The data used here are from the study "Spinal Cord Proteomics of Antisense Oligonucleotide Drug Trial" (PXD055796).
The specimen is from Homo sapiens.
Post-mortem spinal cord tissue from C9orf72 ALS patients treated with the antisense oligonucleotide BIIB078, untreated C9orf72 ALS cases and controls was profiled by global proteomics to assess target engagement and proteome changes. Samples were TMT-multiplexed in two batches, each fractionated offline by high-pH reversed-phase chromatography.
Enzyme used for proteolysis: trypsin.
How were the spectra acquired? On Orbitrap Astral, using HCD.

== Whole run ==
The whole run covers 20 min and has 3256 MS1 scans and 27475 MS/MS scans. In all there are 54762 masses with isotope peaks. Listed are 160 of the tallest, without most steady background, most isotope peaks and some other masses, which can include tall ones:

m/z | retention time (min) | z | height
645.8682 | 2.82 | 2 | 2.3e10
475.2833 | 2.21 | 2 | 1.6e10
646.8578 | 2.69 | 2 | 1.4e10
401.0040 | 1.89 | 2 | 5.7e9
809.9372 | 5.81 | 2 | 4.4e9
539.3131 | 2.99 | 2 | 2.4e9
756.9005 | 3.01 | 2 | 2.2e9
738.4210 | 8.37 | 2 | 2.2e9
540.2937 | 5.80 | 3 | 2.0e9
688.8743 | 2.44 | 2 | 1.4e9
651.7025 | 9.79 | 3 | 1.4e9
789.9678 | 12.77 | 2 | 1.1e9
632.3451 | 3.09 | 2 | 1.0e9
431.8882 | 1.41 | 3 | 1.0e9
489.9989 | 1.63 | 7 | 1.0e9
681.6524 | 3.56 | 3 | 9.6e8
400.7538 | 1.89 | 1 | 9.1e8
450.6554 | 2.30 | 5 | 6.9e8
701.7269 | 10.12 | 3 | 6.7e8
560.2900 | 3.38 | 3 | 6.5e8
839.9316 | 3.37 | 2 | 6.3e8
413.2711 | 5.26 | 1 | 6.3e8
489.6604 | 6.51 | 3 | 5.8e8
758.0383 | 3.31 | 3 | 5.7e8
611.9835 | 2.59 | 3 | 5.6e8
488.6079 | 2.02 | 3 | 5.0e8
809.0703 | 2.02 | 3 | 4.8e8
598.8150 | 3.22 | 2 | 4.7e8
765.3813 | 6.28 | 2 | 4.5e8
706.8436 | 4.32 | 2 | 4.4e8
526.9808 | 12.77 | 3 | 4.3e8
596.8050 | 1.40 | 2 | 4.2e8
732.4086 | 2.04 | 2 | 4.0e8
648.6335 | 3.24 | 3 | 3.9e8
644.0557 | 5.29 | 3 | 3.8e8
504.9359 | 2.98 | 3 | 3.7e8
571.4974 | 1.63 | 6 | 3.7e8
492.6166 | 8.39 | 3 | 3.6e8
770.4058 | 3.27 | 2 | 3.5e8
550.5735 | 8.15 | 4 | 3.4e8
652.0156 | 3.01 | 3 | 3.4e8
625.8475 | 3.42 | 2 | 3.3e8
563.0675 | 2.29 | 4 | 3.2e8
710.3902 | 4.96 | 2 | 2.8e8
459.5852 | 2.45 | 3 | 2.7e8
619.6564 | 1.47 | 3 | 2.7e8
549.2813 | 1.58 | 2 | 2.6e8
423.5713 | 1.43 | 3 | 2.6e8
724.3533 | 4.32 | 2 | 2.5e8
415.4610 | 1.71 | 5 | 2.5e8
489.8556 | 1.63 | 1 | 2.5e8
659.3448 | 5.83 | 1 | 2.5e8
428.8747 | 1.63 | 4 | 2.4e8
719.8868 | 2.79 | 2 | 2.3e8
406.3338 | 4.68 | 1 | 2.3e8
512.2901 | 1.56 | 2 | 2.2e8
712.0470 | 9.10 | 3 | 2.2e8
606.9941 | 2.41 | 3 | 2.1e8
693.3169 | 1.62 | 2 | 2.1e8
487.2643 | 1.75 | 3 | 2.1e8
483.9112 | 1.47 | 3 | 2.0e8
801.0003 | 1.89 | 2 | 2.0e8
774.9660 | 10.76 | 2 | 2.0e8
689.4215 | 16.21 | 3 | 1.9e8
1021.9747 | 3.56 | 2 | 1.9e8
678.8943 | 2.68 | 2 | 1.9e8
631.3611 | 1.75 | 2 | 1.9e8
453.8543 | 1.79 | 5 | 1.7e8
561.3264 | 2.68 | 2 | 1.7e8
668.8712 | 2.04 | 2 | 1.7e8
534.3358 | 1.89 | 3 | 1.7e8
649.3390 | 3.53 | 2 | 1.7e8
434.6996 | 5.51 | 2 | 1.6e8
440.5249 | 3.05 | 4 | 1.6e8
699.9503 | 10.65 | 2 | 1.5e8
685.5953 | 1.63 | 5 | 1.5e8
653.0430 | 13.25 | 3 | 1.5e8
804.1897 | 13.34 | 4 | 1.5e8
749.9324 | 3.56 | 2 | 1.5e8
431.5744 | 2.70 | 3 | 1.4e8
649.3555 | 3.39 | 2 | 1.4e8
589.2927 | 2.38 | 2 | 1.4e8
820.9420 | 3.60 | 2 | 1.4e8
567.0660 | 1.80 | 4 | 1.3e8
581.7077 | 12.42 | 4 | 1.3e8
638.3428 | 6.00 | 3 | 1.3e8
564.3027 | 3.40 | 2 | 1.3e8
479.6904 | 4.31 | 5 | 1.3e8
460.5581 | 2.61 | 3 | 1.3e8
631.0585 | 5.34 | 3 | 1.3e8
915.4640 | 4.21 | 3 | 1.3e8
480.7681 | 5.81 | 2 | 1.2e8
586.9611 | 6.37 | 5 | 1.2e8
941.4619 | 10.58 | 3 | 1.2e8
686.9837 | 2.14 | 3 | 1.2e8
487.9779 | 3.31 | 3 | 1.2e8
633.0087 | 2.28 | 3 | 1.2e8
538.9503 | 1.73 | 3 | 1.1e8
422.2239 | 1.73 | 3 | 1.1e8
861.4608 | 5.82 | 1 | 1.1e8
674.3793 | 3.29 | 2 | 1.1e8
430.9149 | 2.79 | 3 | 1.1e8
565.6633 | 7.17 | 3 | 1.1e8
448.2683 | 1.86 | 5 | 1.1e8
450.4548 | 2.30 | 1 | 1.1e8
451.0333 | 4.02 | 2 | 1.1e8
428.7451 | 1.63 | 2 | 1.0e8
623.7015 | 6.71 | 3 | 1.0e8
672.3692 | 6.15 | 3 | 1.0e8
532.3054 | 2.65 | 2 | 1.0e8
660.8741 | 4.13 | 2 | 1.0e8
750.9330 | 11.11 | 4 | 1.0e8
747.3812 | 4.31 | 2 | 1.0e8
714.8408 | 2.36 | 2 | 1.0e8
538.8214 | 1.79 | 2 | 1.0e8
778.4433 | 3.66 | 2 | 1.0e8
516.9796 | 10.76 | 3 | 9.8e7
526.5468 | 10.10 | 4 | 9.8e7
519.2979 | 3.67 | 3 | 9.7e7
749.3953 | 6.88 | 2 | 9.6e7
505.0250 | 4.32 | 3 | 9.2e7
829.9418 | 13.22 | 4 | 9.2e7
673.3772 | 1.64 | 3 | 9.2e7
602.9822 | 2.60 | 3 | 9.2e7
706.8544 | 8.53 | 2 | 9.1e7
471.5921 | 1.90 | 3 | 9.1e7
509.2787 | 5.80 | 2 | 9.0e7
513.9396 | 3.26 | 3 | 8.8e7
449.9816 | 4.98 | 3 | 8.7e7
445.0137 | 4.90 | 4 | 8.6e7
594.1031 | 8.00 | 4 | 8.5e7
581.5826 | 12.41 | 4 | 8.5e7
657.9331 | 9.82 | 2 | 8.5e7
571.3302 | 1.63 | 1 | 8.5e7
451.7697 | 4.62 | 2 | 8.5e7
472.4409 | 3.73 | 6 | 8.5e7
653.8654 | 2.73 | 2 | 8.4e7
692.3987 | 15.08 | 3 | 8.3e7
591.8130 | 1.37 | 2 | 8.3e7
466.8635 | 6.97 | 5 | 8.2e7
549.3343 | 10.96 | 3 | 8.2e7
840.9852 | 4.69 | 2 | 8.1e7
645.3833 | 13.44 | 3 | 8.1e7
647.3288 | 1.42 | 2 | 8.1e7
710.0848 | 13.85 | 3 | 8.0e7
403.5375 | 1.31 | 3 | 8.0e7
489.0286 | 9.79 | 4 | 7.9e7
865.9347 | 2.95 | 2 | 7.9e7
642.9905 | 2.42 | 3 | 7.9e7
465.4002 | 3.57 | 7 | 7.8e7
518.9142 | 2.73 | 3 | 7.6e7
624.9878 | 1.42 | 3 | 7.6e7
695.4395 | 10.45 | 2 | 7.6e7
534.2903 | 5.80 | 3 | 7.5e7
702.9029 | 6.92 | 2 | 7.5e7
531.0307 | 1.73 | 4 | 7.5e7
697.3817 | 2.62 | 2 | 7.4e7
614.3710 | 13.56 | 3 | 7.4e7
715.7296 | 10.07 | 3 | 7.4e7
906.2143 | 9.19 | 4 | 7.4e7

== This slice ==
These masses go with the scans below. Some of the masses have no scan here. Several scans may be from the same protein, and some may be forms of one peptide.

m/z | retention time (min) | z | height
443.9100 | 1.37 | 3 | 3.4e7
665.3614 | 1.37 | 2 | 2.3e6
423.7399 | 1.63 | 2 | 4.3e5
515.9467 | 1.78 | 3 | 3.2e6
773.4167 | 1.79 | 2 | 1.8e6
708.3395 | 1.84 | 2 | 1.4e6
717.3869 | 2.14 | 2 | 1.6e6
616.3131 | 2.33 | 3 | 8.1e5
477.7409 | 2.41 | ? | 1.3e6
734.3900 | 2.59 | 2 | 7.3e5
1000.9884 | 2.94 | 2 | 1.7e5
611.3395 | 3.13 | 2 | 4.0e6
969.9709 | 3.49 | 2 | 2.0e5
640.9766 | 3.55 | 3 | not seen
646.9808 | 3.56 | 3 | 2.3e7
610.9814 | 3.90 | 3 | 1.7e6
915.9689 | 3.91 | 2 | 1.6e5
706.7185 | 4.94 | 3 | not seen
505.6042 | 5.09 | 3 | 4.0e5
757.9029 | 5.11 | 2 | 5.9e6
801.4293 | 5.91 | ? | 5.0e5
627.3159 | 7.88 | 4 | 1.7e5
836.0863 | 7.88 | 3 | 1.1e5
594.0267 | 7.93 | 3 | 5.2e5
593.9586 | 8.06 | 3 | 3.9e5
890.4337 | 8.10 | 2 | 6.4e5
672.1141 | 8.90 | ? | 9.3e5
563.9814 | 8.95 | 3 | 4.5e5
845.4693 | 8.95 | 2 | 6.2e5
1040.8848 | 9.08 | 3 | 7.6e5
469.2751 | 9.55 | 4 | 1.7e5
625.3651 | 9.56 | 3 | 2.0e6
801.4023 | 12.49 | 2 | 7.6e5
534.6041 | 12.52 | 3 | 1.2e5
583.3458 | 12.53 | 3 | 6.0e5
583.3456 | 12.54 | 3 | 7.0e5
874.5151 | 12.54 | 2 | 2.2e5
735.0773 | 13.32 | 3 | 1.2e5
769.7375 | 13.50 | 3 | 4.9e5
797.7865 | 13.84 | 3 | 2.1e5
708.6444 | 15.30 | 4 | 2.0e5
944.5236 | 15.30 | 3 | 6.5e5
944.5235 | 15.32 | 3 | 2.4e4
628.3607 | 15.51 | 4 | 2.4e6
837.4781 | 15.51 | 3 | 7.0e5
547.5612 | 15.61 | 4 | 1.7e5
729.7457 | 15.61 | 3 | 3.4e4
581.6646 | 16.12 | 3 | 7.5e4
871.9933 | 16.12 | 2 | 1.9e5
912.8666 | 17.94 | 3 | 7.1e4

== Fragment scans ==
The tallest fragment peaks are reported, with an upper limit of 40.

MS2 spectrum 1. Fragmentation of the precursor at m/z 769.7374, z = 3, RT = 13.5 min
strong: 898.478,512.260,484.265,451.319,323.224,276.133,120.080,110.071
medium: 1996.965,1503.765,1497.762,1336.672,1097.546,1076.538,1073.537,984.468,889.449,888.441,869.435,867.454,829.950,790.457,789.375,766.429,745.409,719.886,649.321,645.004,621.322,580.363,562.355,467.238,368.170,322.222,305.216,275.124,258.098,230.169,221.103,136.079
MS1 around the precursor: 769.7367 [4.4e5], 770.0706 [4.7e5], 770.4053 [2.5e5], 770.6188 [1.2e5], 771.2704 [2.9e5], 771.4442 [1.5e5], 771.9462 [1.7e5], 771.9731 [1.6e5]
Best match: [TMTpro]-AGFVHHGTVLDC[Carbamidomethyl]EEK[TMTpro], probable
Protein: Dehydrogenase/reductase SDR family member 6 (BDH2, Q9BUT1)
What each peak is: 110.07: imm(H); 120.08: imm(F); 451.32: y1; 869.44: y4; 984.47: y5; 580.36: y2; 719.89: b11++; 562.36: y2-H2O; 1097.55: y6; 305.22: tag ion; 1336.67: y9-H2O

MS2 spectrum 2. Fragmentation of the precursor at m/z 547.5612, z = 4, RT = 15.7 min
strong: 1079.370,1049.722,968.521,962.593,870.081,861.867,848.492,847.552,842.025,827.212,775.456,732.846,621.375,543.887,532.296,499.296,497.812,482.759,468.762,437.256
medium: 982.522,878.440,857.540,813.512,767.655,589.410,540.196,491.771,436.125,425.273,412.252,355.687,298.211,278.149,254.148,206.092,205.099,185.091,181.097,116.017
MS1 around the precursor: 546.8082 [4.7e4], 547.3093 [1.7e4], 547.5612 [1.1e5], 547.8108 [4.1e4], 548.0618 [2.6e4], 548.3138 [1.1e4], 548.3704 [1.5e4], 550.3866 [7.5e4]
Best match: [TMTpro]-GHPDVATMLNILALVYR, probable
Protein: Kinesin light chain 4 (KLC4, Q9NSK0)
What each peak is: 482.76: b7-H2O++; 621.38: y5; 499.30: b2; 437.26: y3; 847.55: y7; 982.52: b7; 491.77: b7++

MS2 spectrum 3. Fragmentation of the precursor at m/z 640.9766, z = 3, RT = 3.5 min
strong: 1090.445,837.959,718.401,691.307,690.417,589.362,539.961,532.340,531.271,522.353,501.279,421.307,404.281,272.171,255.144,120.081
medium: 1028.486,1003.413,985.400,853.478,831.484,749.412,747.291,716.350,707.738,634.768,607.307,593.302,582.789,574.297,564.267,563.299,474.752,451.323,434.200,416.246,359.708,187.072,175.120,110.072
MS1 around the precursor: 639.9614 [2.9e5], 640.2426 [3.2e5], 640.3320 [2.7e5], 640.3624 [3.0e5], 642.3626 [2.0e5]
Best match: [TMTpro]-VQGELSES[Dehydrated]NC[Carbamidomethyl]GAMPR, uncertain; or [TMTpro]-VQGELSE[Dehydrated]SNC[Carbamidomethyl]GAMPR, outside chance
Protein: Contactin-associated protein 1 (CNTNAP1, P78357)
What each peak is for the first candidate: 532.34: b2; 531.27: y5; 404.28: b1; 718.40: b4; 272.17: y2; 691.31: y6; 1090.45: y10; 255.14: y2-NH3; 589.36: b3; 1003.41: y9; 187.07: internal GE; 175.12: y1; 985.40: y9-H2O; 831.48: b5

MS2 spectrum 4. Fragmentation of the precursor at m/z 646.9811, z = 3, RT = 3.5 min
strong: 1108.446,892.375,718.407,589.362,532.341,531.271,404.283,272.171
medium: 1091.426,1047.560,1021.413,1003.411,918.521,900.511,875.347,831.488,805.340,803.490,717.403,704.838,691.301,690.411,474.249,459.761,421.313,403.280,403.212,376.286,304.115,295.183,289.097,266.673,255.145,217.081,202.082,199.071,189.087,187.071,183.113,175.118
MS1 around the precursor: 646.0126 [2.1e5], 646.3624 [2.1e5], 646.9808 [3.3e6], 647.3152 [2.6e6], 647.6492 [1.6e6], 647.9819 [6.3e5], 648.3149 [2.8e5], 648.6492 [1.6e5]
Best match: [TMTpro]-VQGELSESNC[Carbamidomethyl]GAMPR, secure
Protein: Contactin-associated protein 1 (CNTNAP1, P78357)
What each peak is: 718.41: b4; 272.17: y2; 404.28: b1; 589.36: b3; 892.38: y8; 531.27: y5; 1108.45: y10; 532.34: b2; 691.30: y6; 1021.41: y9; 831.49: b5; 403.21: y3; 805.34: y7; 175.12: y1; 255.15: y2-NH3; 690.41: a4; 900.51: b6-H2O; 376.29: a1; 187.07: internal GE; 189.09: internal SE-CO; 474.25: y4; 918.52: b6; 217.08: internal SE; 1047.56: b7; 875.35: y8-NH3; 199.07: internal SE-H2O; 1003.41: y9-H2O; 803.49: a5; 202.08: internal SN; 289.10: internal C[Carbamidomethyl]GA; 304.12: internal SES; 1091.43: y10-NH3

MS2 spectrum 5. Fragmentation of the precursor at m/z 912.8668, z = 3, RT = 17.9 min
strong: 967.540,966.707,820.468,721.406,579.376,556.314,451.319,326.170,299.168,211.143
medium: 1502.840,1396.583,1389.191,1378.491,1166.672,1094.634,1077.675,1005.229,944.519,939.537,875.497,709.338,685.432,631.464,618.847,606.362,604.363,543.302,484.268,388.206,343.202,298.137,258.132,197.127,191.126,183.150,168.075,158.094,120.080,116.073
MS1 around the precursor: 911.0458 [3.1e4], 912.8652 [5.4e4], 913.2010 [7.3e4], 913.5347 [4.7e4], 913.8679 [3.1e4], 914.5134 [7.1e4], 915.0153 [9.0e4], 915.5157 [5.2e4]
Best match: [TMTpro]-N[Deamidated]STIVFPLPIDMLQGIIGAK[TMTpro], favoured
Protein: Stomatin (STOM, P27105), if the peptide is right
What each peak is: 579.38: y3; 721.41: b4; 326.17: internal PID; 451.32: y1; 820.47: b5; 299.17: internal LQG; 967.54: b6; 120.08: imm(F); 1502.84: b11

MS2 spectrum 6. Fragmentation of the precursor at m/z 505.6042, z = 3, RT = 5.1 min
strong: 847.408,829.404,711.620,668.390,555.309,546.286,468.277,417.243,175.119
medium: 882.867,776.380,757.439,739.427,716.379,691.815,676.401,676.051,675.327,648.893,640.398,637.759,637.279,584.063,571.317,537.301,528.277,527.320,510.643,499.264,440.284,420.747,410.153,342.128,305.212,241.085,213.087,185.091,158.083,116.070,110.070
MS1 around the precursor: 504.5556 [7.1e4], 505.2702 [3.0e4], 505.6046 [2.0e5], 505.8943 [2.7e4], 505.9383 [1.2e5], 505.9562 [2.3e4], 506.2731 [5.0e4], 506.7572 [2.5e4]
Best match: [TMTpro]-YSLATEEIER, secure
Protein: TBC1 domain family member 9B (TBC1D9B, Q66K14)
What each peak is: 468.28: b1; 546.29: y4; 555.31: b2; 668.39: b3; 417.24: y3; 175.12: y1; 829.40: y7-H2O; 847.41: y7; 537.30: b2-H2O; 528.28: y4-H2O; 739.43: b4; 675.33: y5; 527.32: a2; 440.28: a1; 776.38: y6; 640.40: a3; 305.21: tag ion

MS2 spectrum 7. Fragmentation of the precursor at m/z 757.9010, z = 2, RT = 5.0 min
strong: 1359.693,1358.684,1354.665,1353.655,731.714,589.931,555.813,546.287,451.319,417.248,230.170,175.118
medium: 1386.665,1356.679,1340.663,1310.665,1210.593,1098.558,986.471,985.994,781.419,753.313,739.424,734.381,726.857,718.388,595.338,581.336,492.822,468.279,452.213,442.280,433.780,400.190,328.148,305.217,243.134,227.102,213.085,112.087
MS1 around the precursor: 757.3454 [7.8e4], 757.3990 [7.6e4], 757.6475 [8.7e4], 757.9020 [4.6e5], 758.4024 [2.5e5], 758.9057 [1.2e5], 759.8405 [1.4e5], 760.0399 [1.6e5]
The same neutral mass as scan 6, in a different charge state and at about the same time. Shared peaks include scan 6's b1, b4, y1, y3 and y4.
Best match: [TMTpro]-YSLATEEIER, secure
Protein: TBC1 domain family member 9B (TBC1D9B, Q66K14)
What each peak is: 175.12: y1; 546.29: y4; 417.25: y3; 739.42: b4; 112.09: imm(R-NH3); 1098.56: b7; 468.28: b1

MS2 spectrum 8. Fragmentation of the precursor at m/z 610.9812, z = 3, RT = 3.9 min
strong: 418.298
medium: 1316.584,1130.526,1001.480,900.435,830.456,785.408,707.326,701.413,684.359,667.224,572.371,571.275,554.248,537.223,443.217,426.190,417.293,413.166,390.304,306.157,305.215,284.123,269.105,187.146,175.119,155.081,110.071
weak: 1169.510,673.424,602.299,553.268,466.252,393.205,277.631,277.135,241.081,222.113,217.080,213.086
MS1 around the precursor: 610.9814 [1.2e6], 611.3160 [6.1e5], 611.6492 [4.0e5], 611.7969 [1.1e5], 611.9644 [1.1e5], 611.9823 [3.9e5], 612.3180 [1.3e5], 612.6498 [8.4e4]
Best match: [TMTpro]-IPGEETDTIQHMR, secure
Protein: Carnitine O-palmitoyltransferase 1, liver isoform (CPT1A, P50416)
What each peak is: 418.30: b1; 571.28: y4; 390.30: a1; 900.44: y7; 701.41: b4; 785.41: y6; 572.37: b3; 443.22: y3; 110.07: imm(H); 305.22: tag ion; 306.16: y2; 175.12: y1; 684.36: y5; 284.12: internal PGE; 155.08: internal PG; 830.46: b5; 1001.48: y8; 426.19: y3-NH3; 707.33: y12++; 554.25: y4-NH3; 1130.53: y9; 413.17: internal PGEE; 1316.58: y11; 269.11: internal HM; 553.27: y4-H2O; 277.63: y4-NH3++; 393.21: y6++; 222.11: y3++; 217.08: internal TD

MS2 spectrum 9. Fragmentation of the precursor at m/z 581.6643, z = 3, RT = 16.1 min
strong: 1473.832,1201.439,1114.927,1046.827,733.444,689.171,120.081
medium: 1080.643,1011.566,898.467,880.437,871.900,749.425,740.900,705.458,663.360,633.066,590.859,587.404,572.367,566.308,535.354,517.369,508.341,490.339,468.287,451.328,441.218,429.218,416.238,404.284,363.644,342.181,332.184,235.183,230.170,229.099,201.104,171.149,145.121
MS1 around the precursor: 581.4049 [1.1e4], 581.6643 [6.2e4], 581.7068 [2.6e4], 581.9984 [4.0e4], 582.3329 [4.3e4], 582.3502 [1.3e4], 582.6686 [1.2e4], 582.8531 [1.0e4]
Best match: [TMTpro]-VLSEIFSPMLFR, probable
Protein: Phosphatidylinositol 3-kinase regulatory subunit alpha (PIK3R1, P27986)
What each peak is: 120.08: imm(F); 733.44: b4; 517.37: b2; 663.36: y5; 332.18: y5++; 566.31: y4; 404.28: b1; 1080.64: b7; 429.22: internal SPML; 880.44: y7-NH3

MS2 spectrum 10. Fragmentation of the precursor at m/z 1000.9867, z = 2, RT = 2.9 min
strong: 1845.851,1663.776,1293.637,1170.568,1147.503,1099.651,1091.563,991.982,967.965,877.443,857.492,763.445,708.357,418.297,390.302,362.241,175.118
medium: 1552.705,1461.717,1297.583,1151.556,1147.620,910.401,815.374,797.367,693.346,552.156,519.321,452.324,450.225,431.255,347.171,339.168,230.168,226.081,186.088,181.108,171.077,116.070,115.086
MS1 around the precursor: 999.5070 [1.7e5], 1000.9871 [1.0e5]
Best match: [TMTpro]-GSSGDSDSPGSSSLSLTR, probable
Protein: SH3 and PX domain-containing protein 2A (SH3PXD2A, Q5TCZ1)
What each peak is: 991.98: prec-H2O++; 1091.56: y11; 175.12: y1; 1293.64: y13; 708.36: b5; 763.45: y7; 362.24: b1; 910.40: b7; 431.26: b2-H2O; 1552.71: y16

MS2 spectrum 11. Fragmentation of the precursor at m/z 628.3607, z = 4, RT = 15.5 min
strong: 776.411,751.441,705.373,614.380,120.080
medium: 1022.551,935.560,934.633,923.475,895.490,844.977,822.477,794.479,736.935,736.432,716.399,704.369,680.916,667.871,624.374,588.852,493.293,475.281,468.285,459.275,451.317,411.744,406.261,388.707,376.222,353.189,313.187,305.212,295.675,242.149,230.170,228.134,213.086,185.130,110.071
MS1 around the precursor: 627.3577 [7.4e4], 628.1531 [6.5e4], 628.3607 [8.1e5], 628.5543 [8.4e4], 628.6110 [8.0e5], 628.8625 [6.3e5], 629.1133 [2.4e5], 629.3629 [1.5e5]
Best match: [TMTpro]-TSPDAFVQLALQLAHYK[TMTpro], secure
Protein: Carnitine O-palmitoyltransferase 1, liver isoform (CPT1A, P50416)
What each peak is: 120.08: imm(F); 776.41: b5; 705.37: b4; 614.38: y2; 751.44: y3; 923.48: b6; 493.29: b2; 451.32: y1; 624.37: y8++; 228.13: internal VQ; 822.48: y4; 242.15: internal QL; 110.07: imm(H); 588.85: y7++; 313.19: internal QLA; 376.22: y3++; 935.56: y5; 406.26: b1; 475.28: b2-H2O; 1022.55: b7; 680.92: y9++; 736.94: y10-NH3++ isotope; 736.43: y10-NH3++; 411.74: y4++; 794.48: y11++; 185.13: internal LA; 213.09: internal PD; 468.29: y5++; 305.21: tag ion

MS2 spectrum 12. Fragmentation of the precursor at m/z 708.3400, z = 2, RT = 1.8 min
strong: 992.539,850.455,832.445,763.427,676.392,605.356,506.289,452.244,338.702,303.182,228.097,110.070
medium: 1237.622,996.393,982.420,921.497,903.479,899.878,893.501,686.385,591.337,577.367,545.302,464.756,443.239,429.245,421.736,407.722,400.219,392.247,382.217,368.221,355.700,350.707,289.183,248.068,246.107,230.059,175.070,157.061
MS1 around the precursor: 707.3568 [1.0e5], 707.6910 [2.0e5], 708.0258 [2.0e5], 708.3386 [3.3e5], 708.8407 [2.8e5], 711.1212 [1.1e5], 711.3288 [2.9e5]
Best match: [TMTpro]-SNVASSAAC[Carbamidomethyl]SSA, secure
Protein: Alpha-internexin (INA, Q16352)
What each peak is: 832.45: b6-H2O; 605.36: b3; 992.54: b8; 850.46: b6; 676.39: b4; 506.29: b2; 763.43: b5; 577.37: a3; 175.07: internal SS; 921.50: b7; 230.06: internal C[Carbamidomethyl]S-H2O; 903.48: b7-H2O; 157.06: internal SS-H2O; 392.25: b1; 246.11: y3-H2O; 248.07: internal C[Carbamidomethyl]S; 893.50: a7

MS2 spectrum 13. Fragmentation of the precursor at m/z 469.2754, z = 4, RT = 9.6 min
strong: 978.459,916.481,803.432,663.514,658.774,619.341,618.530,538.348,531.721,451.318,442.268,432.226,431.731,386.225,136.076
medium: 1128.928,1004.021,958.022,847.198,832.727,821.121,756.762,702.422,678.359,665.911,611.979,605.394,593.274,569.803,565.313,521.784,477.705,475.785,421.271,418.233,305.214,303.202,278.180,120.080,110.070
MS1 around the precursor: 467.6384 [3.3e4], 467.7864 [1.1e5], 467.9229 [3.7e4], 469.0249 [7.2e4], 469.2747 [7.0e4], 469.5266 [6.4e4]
Best match: [TMTpro]-HLFC[Carbamidomethyl]LYVVSK[TMTpro], secure
Protein: Carnitine O-palmitoyltransferase 1, liver isoform (CPT1A, P50416)
What each peak is: 431.73: b4++; 538.35: y2; 451.32: y1; 136.08: imm(Y); 442.27: b1; 619.34: b7++; 278.18: b2++; 305.21: tag ion; 120.08: imm(F); 110.07: imm(H); 569.80: b6++; 702.42: b3

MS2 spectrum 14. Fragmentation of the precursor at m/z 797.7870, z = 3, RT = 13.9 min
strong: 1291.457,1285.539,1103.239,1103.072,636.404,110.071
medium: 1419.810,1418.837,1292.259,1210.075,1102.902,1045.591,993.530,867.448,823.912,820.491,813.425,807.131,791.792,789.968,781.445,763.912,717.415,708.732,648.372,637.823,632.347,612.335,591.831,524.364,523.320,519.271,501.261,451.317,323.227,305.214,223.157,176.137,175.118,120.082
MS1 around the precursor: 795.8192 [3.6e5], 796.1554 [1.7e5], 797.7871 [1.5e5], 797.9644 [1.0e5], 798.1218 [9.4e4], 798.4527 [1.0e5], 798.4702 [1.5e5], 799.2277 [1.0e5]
Best match: [TMTpro]-FALPSPQHILGLPVGQHIY, probable
Protein: NADH-cytochrome b5 reductase 3 (CYB5R3, P00387)
What each peak is: 110.07: imm(H); 636.40: b3; 591.83: b8++; 305.21: tag ion; 523.32: b2; 781.45: b12-NH3++; 820.49: b5; 632.35: internal PVGQHI; 648.37: b9++; 120.08: imm(F); 813.43: y7; 789.97: b12++; 1045.59: b7; 791.79: prec-H2O+++

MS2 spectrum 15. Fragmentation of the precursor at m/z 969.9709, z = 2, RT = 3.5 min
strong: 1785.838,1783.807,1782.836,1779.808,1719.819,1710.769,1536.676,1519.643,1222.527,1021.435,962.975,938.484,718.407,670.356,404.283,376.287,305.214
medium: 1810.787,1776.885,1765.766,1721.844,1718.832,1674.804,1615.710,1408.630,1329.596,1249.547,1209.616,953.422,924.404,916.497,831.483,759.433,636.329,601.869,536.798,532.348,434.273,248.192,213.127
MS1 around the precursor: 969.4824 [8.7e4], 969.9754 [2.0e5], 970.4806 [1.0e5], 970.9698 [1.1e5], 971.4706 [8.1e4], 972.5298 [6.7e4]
The same neutral mass as scan 4, at another charge and at about the same time. Recurring here: that scan's b1, b2, b4, b5 and y9.
Best match: [TMTpro]-VQGELSESNC[Carbamidomethyl]GAMPR, probable
Protein: Contactin-associated protein 1 (CNTNAP1, P78357)
What each peak is: 305.21: tag ion; 404.28: b1; 376.29: a1; 718.41: b4; 1021.44: y9; 831.48: b5; 532.35: b2

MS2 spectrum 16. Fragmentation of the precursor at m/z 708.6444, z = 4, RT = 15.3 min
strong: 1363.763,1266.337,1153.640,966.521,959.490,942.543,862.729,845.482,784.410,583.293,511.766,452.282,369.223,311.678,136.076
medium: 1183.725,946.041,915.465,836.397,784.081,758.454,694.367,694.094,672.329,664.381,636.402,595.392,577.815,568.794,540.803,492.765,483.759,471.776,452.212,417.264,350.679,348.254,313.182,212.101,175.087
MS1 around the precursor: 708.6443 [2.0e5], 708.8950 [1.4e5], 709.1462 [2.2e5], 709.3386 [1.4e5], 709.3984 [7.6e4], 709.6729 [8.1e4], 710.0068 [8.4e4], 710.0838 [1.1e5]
Best match: [TMTpro]-FSTSGLSISGLNPLPNPSYLLPPR, probable
Protein: Alpha-internexin (INA, Q16352)
What each peak is: 1153.64: y10; 784.41: b5; 966.52: b7-H2O; 369.22: y3; 452.28: b1; 1363.76: y12; 845.48: y7; 136.08: imm(Y); 942.54: y8; 595.39: y5; 212.10: internal NP; 758.45: y6; 471.78: y8++; 672.33: internal PNPSYL

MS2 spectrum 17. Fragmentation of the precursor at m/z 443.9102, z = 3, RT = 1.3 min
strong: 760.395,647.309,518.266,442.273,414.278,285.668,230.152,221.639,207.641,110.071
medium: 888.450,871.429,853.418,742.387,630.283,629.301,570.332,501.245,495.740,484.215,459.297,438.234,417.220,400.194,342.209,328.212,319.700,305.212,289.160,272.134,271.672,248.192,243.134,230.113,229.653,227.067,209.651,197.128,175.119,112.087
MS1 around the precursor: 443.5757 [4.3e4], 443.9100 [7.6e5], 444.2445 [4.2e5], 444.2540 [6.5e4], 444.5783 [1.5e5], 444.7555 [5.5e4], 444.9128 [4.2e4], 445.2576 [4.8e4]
Best match: [TMTpro]-HQLETQNR, secure
Protein: Alpha-internexin (INA, Q16352)
What each peak is: 442.27: b1; 647.31: y5; 518.27: y4; 285.67: b2++; 760.40: y6; 110.07: imm(H); 414.28: a1; 221.64: b1++; 175.12: y1; 871.43: y7-NH3; 629.30: y5-H2O; 888.45: y7; 305.21: tag ion; 417.22: y3; 272.13: y2-NH3; 742.39: y6-H2O; 289.16: y2; 570.33: b2; 501.25: y4-NH3; 342.21: b3++; 400.19: y3-NH3; 243.13: internal LE; 112.09: imm(R-NH3); 438.23: prec-NH3+++; 630.28: y5-NH3; 230.11: internal TQ

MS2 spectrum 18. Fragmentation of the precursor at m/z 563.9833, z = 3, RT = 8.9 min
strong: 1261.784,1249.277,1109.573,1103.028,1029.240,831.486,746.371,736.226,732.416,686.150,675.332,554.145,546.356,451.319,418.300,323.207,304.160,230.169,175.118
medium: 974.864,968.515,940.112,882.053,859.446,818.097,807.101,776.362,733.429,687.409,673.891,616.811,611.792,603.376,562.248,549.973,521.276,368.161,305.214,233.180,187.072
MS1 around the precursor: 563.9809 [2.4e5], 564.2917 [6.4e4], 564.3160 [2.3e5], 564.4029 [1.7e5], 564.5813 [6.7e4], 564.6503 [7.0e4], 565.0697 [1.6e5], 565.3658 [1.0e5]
Best match: [TMTpro]-LQGEVLALEEER, secure
Protein: Pleckstrin homology-like domain family B member 1 (PHLDB1, Q86UU1)
What each peak is: 732.42: b4; 746.37: y6; 418.30: b1; 675.33: y5; 546.36: b2; 831.49: b5; 175.12: y1; 304.16: y2; 305.21: tag ion; 562.25: y4; 859.45: y7; 603.38: b3

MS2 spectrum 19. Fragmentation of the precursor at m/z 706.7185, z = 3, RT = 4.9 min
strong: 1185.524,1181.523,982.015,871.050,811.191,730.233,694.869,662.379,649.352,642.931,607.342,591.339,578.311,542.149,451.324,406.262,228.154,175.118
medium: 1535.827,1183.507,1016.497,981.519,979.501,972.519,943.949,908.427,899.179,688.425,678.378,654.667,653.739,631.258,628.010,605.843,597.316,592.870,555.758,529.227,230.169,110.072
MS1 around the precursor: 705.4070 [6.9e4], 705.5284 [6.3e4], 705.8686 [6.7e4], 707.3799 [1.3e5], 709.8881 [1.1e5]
Best match: [TMTpro]-SQALLERDGLAEEVQR, outside chance
Protein: Alpha-internexin (INA, Q16352), if the peptide is right
What each peak is: 591.34: b3; 175.12: y1; 972.52: b15++; 1016.50: y9

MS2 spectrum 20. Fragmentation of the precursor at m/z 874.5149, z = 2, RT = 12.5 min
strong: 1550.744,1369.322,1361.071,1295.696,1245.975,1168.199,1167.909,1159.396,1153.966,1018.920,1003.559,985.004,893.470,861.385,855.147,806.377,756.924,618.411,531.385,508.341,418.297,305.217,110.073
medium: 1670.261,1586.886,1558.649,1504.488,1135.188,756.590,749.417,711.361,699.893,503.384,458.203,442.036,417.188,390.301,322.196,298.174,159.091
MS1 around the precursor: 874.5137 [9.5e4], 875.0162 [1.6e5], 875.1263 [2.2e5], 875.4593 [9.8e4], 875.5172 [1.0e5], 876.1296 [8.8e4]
Best match: [TMTpro]-LLSMAYSAVGK[TMTpro], probable
Protein: Proteasome adapter and scaffold protein ECM29 (ECPAS, Q5VYK3)
What each peak is: 508.34: y2; 418.30: b1; 618.41: b3; 305.22: tag ion; 531.39: b2; 503.38: a2; 390.30: a1

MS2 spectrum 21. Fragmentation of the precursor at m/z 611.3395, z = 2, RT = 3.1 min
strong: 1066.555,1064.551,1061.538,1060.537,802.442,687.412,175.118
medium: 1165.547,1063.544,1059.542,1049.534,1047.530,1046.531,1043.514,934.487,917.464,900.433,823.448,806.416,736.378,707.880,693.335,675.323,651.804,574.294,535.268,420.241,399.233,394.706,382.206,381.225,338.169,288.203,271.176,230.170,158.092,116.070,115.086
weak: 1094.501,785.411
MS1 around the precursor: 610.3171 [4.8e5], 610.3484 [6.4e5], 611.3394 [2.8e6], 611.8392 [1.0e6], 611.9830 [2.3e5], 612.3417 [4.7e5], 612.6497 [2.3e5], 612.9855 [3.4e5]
Best match: [TMTpro]-DDGTLQLR, secure
Protein: Contactin-associated protein 1 (CNTNAP1, P78357)
What each peak is: 687.41: y6; 802.44: y7; 175.12: y1; 535.27: b2; 693.34: b4; 806.42: b5; 675.32: b4-H2O; 399.23: y3-NH3; 420.24: b1; 158.09: y1-NH3; 271.18: y2-NH3; 917.46: b6-NH3; 934.49: b6; 288.20: y2; 785.41: y7-NH3

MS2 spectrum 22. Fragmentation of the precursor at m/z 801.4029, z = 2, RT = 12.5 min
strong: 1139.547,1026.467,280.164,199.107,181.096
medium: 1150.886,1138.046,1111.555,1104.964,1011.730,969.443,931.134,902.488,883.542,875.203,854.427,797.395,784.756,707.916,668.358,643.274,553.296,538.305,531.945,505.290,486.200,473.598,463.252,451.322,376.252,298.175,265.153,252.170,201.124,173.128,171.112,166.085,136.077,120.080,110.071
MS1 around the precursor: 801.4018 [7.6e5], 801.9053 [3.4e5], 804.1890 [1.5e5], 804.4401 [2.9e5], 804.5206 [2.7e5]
Best match: [TMTpro]-AEYEGDGIPTVF, secure
Protein: Bifunctional phosphoribosylaminoimidazole carboxylase/phosphoribosylaminoimidazole succinocarboxamide synthetase (PAICS, P22234)
What each peak is: 1026.47: b7; 181.10: internal PT-H2O; 199.11: internal PT; 280.16: internal PTV-H2O; 1139.55: b8; 797.40: b4; 505.29: b2; 969.44: b6; 265.15: y2; 171.11: internal GI; 1111.56: a8; 463.25: y4; 376.25: b1; 166.09: y1; 298.18: internal PTV; 201.12: internal TV; 173.13: internal TV-CO; 136.08: imm(Y); 668.36: b3; 854.43: b5; 120.08: imm(F)

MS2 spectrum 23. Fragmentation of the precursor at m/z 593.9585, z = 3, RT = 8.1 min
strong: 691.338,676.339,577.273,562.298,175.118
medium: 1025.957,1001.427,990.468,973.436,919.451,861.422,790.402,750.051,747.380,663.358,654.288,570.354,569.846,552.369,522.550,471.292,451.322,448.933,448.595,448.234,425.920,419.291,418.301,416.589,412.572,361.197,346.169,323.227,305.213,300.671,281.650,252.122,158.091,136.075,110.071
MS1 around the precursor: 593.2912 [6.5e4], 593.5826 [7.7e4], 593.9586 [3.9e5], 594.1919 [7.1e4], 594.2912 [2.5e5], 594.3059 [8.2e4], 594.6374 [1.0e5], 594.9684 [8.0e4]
Best match: [TMTpro]-PC[Carbamidomethyl]EVENAVESWR, secure
Protein: F-actin-capping protein subunit alpha-2 (CAPZA2, P47755)
What each peak is: 691.34: b3; 577.27: y4; 562.30: b2; 676.34: y5; 175.12: y1; 448.23: y3; 990.47: y8; 973.44: y8-NH3; 790.40: b4; 747.38: y6; 305.21: tag ion; 861.42: y7; 919.45: b5; 361.20: y2; 158.09: y1-NH3

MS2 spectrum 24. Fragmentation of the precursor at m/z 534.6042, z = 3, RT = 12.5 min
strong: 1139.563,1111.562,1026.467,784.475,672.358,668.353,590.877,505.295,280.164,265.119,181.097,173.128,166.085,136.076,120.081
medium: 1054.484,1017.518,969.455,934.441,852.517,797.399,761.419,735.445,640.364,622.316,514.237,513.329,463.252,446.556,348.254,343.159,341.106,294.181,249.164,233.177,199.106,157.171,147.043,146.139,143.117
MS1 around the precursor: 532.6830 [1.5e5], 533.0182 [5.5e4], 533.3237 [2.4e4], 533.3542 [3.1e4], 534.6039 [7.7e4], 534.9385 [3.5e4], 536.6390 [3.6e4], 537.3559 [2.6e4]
The same neutral mass as scan 22, at another charge and at about the same time. The peaks in common include scan 22's b2, b3, b4, b6, b7, b8, y1 and y4.
Best match: [TMTpro]-AEYEGDGIPTVF, secure
Protein: Bifunctional phosphoribosylaminoimidazole carboxylase/phosphoribosylaminoimidazole succinocarboxamide synthetase (PAICS, P22234)
What each peak is: 136.08: imm(Y); 181.10: internal PT-H2O; 166.09: y1; 120.08: imm(F); 505.30: b2; 668.35: b3; 1026.47: b7; 1139.56: b8; 1111.56: a8; 934.44: y9; 797.40: b4; 969.46: b6; 463.25: y4; 640.36: a3; 348.25: a1; 343.16: internal GDGI; 199.11: internal PT

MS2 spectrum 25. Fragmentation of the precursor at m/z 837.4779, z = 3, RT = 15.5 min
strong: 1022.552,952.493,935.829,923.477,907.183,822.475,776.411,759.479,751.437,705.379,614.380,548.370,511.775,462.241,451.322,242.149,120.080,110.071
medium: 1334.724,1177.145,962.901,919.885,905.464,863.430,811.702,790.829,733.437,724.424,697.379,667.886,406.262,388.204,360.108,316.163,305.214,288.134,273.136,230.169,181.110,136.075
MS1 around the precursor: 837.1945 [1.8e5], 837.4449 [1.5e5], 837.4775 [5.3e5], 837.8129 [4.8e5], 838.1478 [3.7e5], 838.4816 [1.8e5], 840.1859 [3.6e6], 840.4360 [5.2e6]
The same neutral mass as scan 11, at another charge and at about the same time. The peaks in common include scan 11's b4, b5, b6, b7, y1, y2, y3 and y4.
Best match: [TMTpro]-TSPDAFVQLALQLAHYK[TMTpro], secure
Protein: Carnitine O-palmitoyltransferase 1, liver isoform (CPT1A, P50416)
What each peak is: 776.41: b5; 614.38: y2; 451.32: y1; 120.08: imm(F); 923.48: b6; 1022.55: b7; 705.38: b4; 822.48: y4; 242.15: internal QL; 110.07: imm(H); 751.44: y3; 305.21: tag ion; 136.08: imm(Y); 905.46: b6-H2O; 1334.72: b10; 406.26: b1

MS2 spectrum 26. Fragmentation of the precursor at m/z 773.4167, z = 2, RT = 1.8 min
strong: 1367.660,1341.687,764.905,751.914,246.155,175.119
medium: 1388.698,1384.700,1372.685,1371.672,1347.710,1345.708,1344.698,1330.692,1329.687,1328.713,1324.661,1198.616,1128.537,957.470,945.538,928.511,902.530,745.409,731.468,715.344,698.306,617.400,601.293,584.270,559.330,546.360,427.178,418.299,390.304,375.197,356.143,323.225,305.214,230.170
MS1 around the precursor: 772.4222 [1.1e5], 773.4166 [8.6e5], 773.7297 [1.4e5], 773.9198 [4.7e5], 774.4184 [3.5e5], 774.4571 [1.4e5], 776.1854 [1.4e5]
Best match: [TMTpro]-IQAR[Deamidated]GNPEEAR, probable
Protein: Dehydrogenase/reductase SDR family member 6 (BDH2, Q9BUT1)
What each peak is: 764.91: prec-NH3++; 175.12: y1; 246.16: y2; 418.30: b1; 390.30: a1; 305.21: tag ion; 928.51: b6-NH3; 945.54: b6; 546.36: b2; 601.29: y5; 356.14: internal PEE; 1128.54: y10; 617.40: b3; 715.34: y6; 375.20: y3; 698.31: y6-NH3; 584.27: y5-NH3

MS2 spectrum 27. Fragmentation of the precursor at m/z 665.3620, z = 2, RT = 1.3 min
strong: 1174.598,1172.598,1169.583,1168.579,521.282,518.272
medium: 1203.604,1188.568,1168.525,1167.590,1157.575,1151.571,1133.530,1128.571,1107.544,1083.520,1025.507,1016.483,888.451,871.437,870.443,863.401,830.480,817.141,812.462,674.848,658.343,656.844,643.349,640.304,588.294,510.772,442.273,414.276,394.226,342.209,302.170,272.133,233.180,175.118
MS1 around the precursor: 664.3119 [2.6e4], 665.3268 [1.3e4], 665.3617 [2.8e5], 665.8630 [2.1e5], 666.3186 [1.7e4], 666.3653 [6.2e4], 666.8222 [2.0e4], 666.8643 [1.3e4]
Same neutral mass as scan 17, in a different charge state and at about the same time. Shared peaks include that scan's b1, y1, y4 and y7.
Best match: [TMTpro]-HQLETQNR, probable
Protein: Alpha-internexin (INA, Q16352)
What each peak is: 518.27: y4; 521.28: b6++; 888.45: y7; 175.12: y1; 871.44: y7-NH3; 812.46: b4; 870.44: y7-H2O; 272.13: y2-NH3; 656.84: prec-NH3++; 414.28: a1; 442.27: b1

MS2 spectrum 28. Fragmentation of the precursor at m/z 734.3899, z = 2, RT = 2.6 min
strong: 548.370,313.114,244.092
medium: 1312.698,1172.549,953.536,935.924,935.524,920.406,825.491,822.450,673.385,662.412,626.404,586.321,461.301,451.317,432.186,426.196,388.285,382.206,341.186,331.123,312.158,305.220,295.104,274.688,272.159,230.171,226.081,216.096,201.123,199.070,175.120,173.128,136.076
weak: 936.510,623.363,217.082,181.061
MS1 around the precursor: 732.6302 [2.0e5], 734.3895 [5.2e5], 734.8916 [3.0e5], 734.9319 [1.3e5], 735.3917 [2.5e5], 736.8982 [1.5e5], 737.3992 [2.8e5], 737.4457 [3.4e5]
Best match: NESLAQYNPK[TMTpro], secure
Protein: Phosphatidylinositol 3-kinase regulatory subunit alpha (PIK3R1, P27986)
What each peak is: 548.37: y2; 244.09: b2; 313.11: b3-H2O; 662.41: y3; 331.12: b3; 173.13: internal SL-CO; 451.32: y1; 426.20: b4-H2O; 216.10: a2; 201.12: internal SL; 272.16: internal SLA; 199.07: internal ES-H2O; 226.08: b2-H2O; 920.41: b8; 136.08: imm(Y); 953.54: y5; 936.51: y5-NH3; 217.08: internal ES

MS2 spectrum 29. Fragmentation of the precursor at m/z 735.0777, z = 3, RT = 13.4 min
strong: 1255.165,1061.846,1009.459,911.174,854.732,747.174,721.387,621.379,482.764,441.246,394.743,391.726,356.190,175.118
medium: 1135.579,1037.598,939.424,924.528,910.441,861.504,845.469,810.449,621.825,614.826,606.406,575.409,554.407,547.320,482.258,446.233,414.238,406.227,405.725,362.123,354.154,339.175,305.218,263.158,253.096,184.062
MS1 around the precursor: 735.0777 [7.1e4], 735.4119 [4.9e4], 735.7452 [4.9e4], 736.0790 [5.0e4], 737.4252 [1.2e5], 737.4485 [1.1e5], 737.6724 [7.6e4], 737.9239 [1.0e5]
Best match: [TMTpro]-GHPDVATM[Oxidation]LNILALVYR, probable
Protein: Kinesin light chain 4 (KLC4, Q9NSK0)
What each peak is: 356.19: b4++; 482.76: b7-H2O++; 621.38: y5; 175.12: y1; 441.25: b6++; 621.83: b9++; 810.45: b5; 405.73: b5++; 924.53: b15-H2O++

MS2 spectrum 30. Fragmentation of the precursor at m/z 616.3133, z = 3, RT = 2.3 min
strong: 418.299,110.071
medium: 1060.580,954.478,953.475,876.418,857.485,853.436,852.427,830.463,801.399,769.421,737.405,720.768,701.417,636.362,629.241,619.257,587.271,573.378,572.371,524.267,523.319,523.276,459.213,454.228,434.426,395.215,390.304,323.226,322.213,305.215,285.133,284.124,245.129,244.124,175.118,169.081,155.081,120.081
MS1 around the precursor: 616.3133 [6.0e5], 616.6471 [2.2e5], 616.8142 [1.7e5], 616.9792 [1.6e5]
Compared with scan 8, the neutral mass is about 16.00 Da heavier. Shared peaks include scan 8's b1, b3, b4, b5 and y1. Moved by the same mass: that scan's y3 to 459.21, y4 to 587.27, y6 to 801.40.
Best match: [TMTpro]-IPGEETDTIQHM[Oxidation]R, secure
Protein: Carnitine O-palmitoyltransferase 1, liver isoform (CPT1A, P50416)
What each peak is: 418.30: b1; 110.07: imm(H); 701.42: b4; 175.12: y1; 284.12: internal PGE; 587.27: y4; 523.28: y4-CH4SO; 305.22: tag ion; 390.30: a1; 737.41: y6-CH4SO; 395.22: y3-CH4SO; 155.08: internal PG; 953.48: y8-CH4SO; 852.43: y7-CH4SO; 629.24: internal PGEETD; 572.37: b3; 830.46: b5; 801.40: y6; 459.21: y3

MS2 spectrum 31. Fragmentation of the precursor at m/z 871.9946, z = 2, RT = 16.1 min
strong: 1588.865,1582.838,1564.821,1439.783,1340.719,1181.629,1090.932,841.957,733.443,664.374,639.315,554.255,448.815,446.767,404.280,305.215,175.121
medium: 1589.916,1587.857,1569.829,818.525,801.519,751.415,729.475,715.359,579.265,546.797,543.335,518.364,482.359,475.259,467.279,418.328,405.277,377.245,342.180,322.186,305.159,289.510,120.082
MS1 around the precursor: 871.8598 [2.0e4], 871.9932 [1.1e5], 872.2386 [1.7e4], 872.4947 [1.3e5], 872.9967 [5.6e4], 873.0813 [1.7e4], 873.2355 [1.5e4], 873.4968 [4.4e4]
Best match: [TMTpro]-VLSEIFSPMLFR, probable
Protein: Phosphatidylinositol 3-kinase regulatory subunit alpha (PIK3R1, P27986)
What each peak is: 175.12: y1; 404.28: b1; 733.44: b4; 305.22: tag ion; 322.19: y2; 120.08: imm(F); 305.16: y2-NH3

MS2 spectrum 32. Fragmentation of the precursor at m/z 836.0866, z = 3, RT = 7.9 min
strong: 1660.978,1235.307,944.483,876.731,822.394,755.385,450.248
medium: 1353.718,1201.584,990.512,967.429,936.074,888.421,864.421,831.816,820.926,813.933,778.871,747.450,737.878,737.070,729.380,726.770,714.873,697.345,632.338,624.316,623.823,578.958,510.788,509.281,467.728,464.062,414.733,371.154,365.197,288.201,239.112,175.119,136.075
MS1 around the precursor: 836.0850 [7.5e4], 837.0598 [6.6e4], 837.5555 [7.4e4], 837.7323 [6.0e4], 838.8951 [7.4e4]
Best match: [TMTpro]-HSAEVAGYQDSIGQLENDLR, probable
Protein: Alpha-internexin (INA, Q16352)
What each peak is: 944.48: y8; 450.25: b6++; 288.20: y2; 729.38: b4; 365.20: b4++; 136.08: imm(Y); 414.73: b5++; 624.32: b9++; 175.12: y1

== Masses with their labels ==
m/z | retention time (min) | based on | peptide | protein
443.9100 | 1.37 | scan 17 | [TMTpro]-HQLETQNR | INA
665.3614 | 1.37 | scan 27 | [TMTpro]-HQLETQNR | INA
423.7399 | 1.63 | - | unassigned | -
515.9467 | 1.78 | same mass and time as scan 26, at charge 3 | [TMTpro]-IQAR[Deamidated]GNPEEAR | BDH2
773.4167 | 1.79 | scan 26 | [TMTpro]-IQAR[Deamidated]GNPEEAR | BDH2
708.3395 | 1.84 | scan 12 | [TMTpro]-SNVASSAAC[Carbamidomethyl]SSA | INA
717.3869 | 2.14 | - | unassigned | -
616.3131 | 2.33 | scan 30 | [TMTpro]-IPGEETDTIQHM[Oxidation]R | CPT1A
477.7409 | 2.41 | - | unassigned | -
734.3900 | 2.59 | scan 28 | NESLAQYNPK[TMTpro] | PIK3R1
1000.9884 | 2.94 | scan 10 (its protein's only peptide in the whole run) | [TMTpro]-GSSGDSDSPGSSSLSLTR | SH3PXD2A (rests on one peptide)
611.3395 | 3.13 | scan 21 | [TMTpro]-DDGTLQLR | CNTNAP1
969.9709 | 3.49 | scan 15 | [TMTpro]-VQGELSESNC[Carbamidomethyl]GAMPR | CNTNAP1
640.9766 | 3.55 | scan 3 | [TMTpro]-VQGELSES[Dehydrated]NC[Carbamidomethyl]GAMPR (site uncertain) | CNTNAP1
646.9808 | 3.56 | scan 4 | [TMTpro]-VQGELSESNC[Carbamidomethyl]GAMPR | CNTNAP1
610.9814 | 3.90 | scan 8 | [TMTpro]-IPGEETDTIQHMR | CPT1A
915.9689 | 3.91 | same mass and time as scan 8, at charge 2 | [TMTpro]-IPGEETDTIQHMR | CPT1A
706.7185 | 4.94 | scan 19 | [TMTpro]-SQALLERDGLAEEVQR (only a guess) | INA, if the peptide is right
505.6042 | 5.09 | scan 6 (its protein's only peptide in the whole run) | [TMTpro]-YSLATEEIER | TBC1D9B (rests on one peptide)
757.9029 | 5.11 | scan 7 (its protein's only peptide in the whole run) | [TMTpro]-YSLATEEIER | TBC1D9B (rests on one peptide)
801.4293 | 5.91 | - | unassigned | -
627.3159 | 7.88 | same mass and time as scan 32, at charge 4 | [TMTpro]-HSAEVAGYQDSIGQLENDLR | INA
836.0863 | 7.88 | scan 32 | [TMTpro]-HSAEVAGYQDSIGQLENDLR | INA
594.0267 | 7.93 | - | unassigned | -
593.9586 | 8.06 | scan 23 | [TMTpro]-PC[Carbamidomethyl]EVENAVESWR | CAPZA2
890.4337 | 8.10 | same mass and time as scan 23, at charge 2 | [TMTpro]-PC[Carbamidomethyl]EVENAVESWR | CAPZA2
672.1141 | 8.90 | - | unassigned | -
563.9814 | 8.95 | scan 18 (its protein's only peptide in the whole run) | [TMTpro]-LQGEVLALEEER | PHLDB1 (rests on one peptide)
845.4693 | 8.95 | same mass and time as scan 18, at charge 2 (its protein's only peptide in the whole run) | [TMTpro]-LQGEVLALEEER | PHLDB1 (rests on one peptide)
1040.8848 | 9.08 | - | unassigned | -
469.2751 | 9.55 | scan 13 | [TMTpro]-HLFC[Carbamidomethyl]LYVVSK[TMTpro] | CPT1A
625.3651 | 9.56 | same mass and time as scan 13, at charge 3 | [TMTpro]-HLFC[Carbamidomethyl]LYVVSK[TMTpro] | CPT1A
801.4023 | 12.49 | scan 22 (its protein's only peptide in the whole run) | [TMTpro]-AEYEGDGIPTVF | PAICS (rests on one peptide)
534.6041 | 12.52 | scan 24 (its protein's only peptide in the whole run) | [TMTpro]-AEYEGDGIPTVF | PAICS (rests on one peptide)
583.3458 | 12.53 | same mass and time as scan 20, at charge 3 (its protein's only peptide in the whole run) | [TMTpro]-LLSMAYSAVGK[TMTpro] | ECPAS (rests on one peptide)
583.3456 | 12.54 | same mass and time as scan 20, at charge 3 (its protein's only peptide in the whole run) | [TMTpro]-LLSMAYSAVGK[TMTpro] | ECPAS (rests on one peptide)
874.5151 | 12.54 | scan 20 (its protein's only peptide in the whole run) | [TMTpro]-LLSMAYSAVGK[TMTpro] | ECPAS (rests on one peptide)
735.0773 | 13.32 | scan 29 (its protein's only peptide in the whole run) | [TMTpro]-GHPDVATM[Oxidation]LNILALVYR | KLC4 (rests on one peptide)
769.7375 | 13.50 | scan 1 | [TMTpro]-AGFVHHGTVLDC[Carbamidomethyl]EEK[TMTpro] | BDH2
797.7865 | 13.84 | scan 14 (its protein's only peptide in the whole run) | [TMTpro]-FALPSPQHILGLPVGQHIY | CYB5R3 (rests on one peptide)
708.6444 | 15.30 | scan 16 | [TMTpro]-FSTSGLSISGLNPLPNPSYLLPPR | INA
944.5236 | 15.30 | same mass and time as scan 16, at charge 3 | [TMTpro]-FSTSGLSISGLNPLPNPSYLLPPR | INA
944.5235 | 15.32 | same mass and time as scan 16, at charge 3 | [TMTpro]-FSTSGLSISGLNPLPNPSYLLPPR | INA
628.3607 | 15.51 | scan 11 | [TMTpro]-TSPDAFVQLALQLAHYK[TMTpro] | CPT1A
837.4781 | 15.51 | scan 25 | [TMTpro]-TSPDAFVQLALQLAHYK[TMTpro] | CPT1A
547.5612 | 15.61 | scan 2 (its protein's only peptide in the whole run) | [TMTpro]-GHPDVATMLNILALVYR | KLC4 (rests on one peptide)
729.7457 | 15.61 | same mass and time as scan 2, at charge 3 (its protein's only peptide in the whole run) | [TMTpro]-GHPDVATMLNILALVYR | KLC4 (rests on one peptide)
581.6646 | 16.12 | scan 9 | [TMTpro]-VLSEIFSPMLFR | PIK3R1
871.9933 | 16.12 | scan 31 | [TMTpro]-VLSEIFSPMLFR | PIK3R1
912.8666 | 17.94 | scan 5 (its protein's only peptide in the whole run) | [TMTpro]-N[Deamidated]STIVFPLPIDMLQGIIGAK[TMTpro] (uncertain) | STOM, if the peptide is right (rests on one peptide)

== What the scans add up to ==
- Scans 1 and 26: 2 peptides of Dehydrogenase/reductase SDR family member 6 (BDH2, Q9BUT1). These scans cover residues 82-96 and 189-199 of its 245 residues.
- Scans 3, 4, 15 and 21: 2 peptides of Contactin-associated protein 1 (CNTNAP1, P78357). These scans cover residues 1114-1121 and 1241-1255 of its 1384 residues.
- Scans 8, 11, 13, 25 and 30: 3 peptides of Carnitine O-palmitoyltransferase 1, liver isoform (CPT1A, P50416). These scans cover residues 317-329, 564-580 and 656-665 of its 773 residues.
- Scans 9, 28 and 31: 2 peptides of Phosphatidylinositol 3-kinase regulatory subunit alpha (PIK3R1, P27986). These scans cover residues 263-274 and 410-419 of its 724 residues.
- Scans 12, 16, 17, 27 and 32: 4 peptides of Alpha-internexin (INA, Q16352). These scans cover residues 46-57, 113-120, 347-366 and 407-430 of its 499 residues. Scan 19 may belong here too.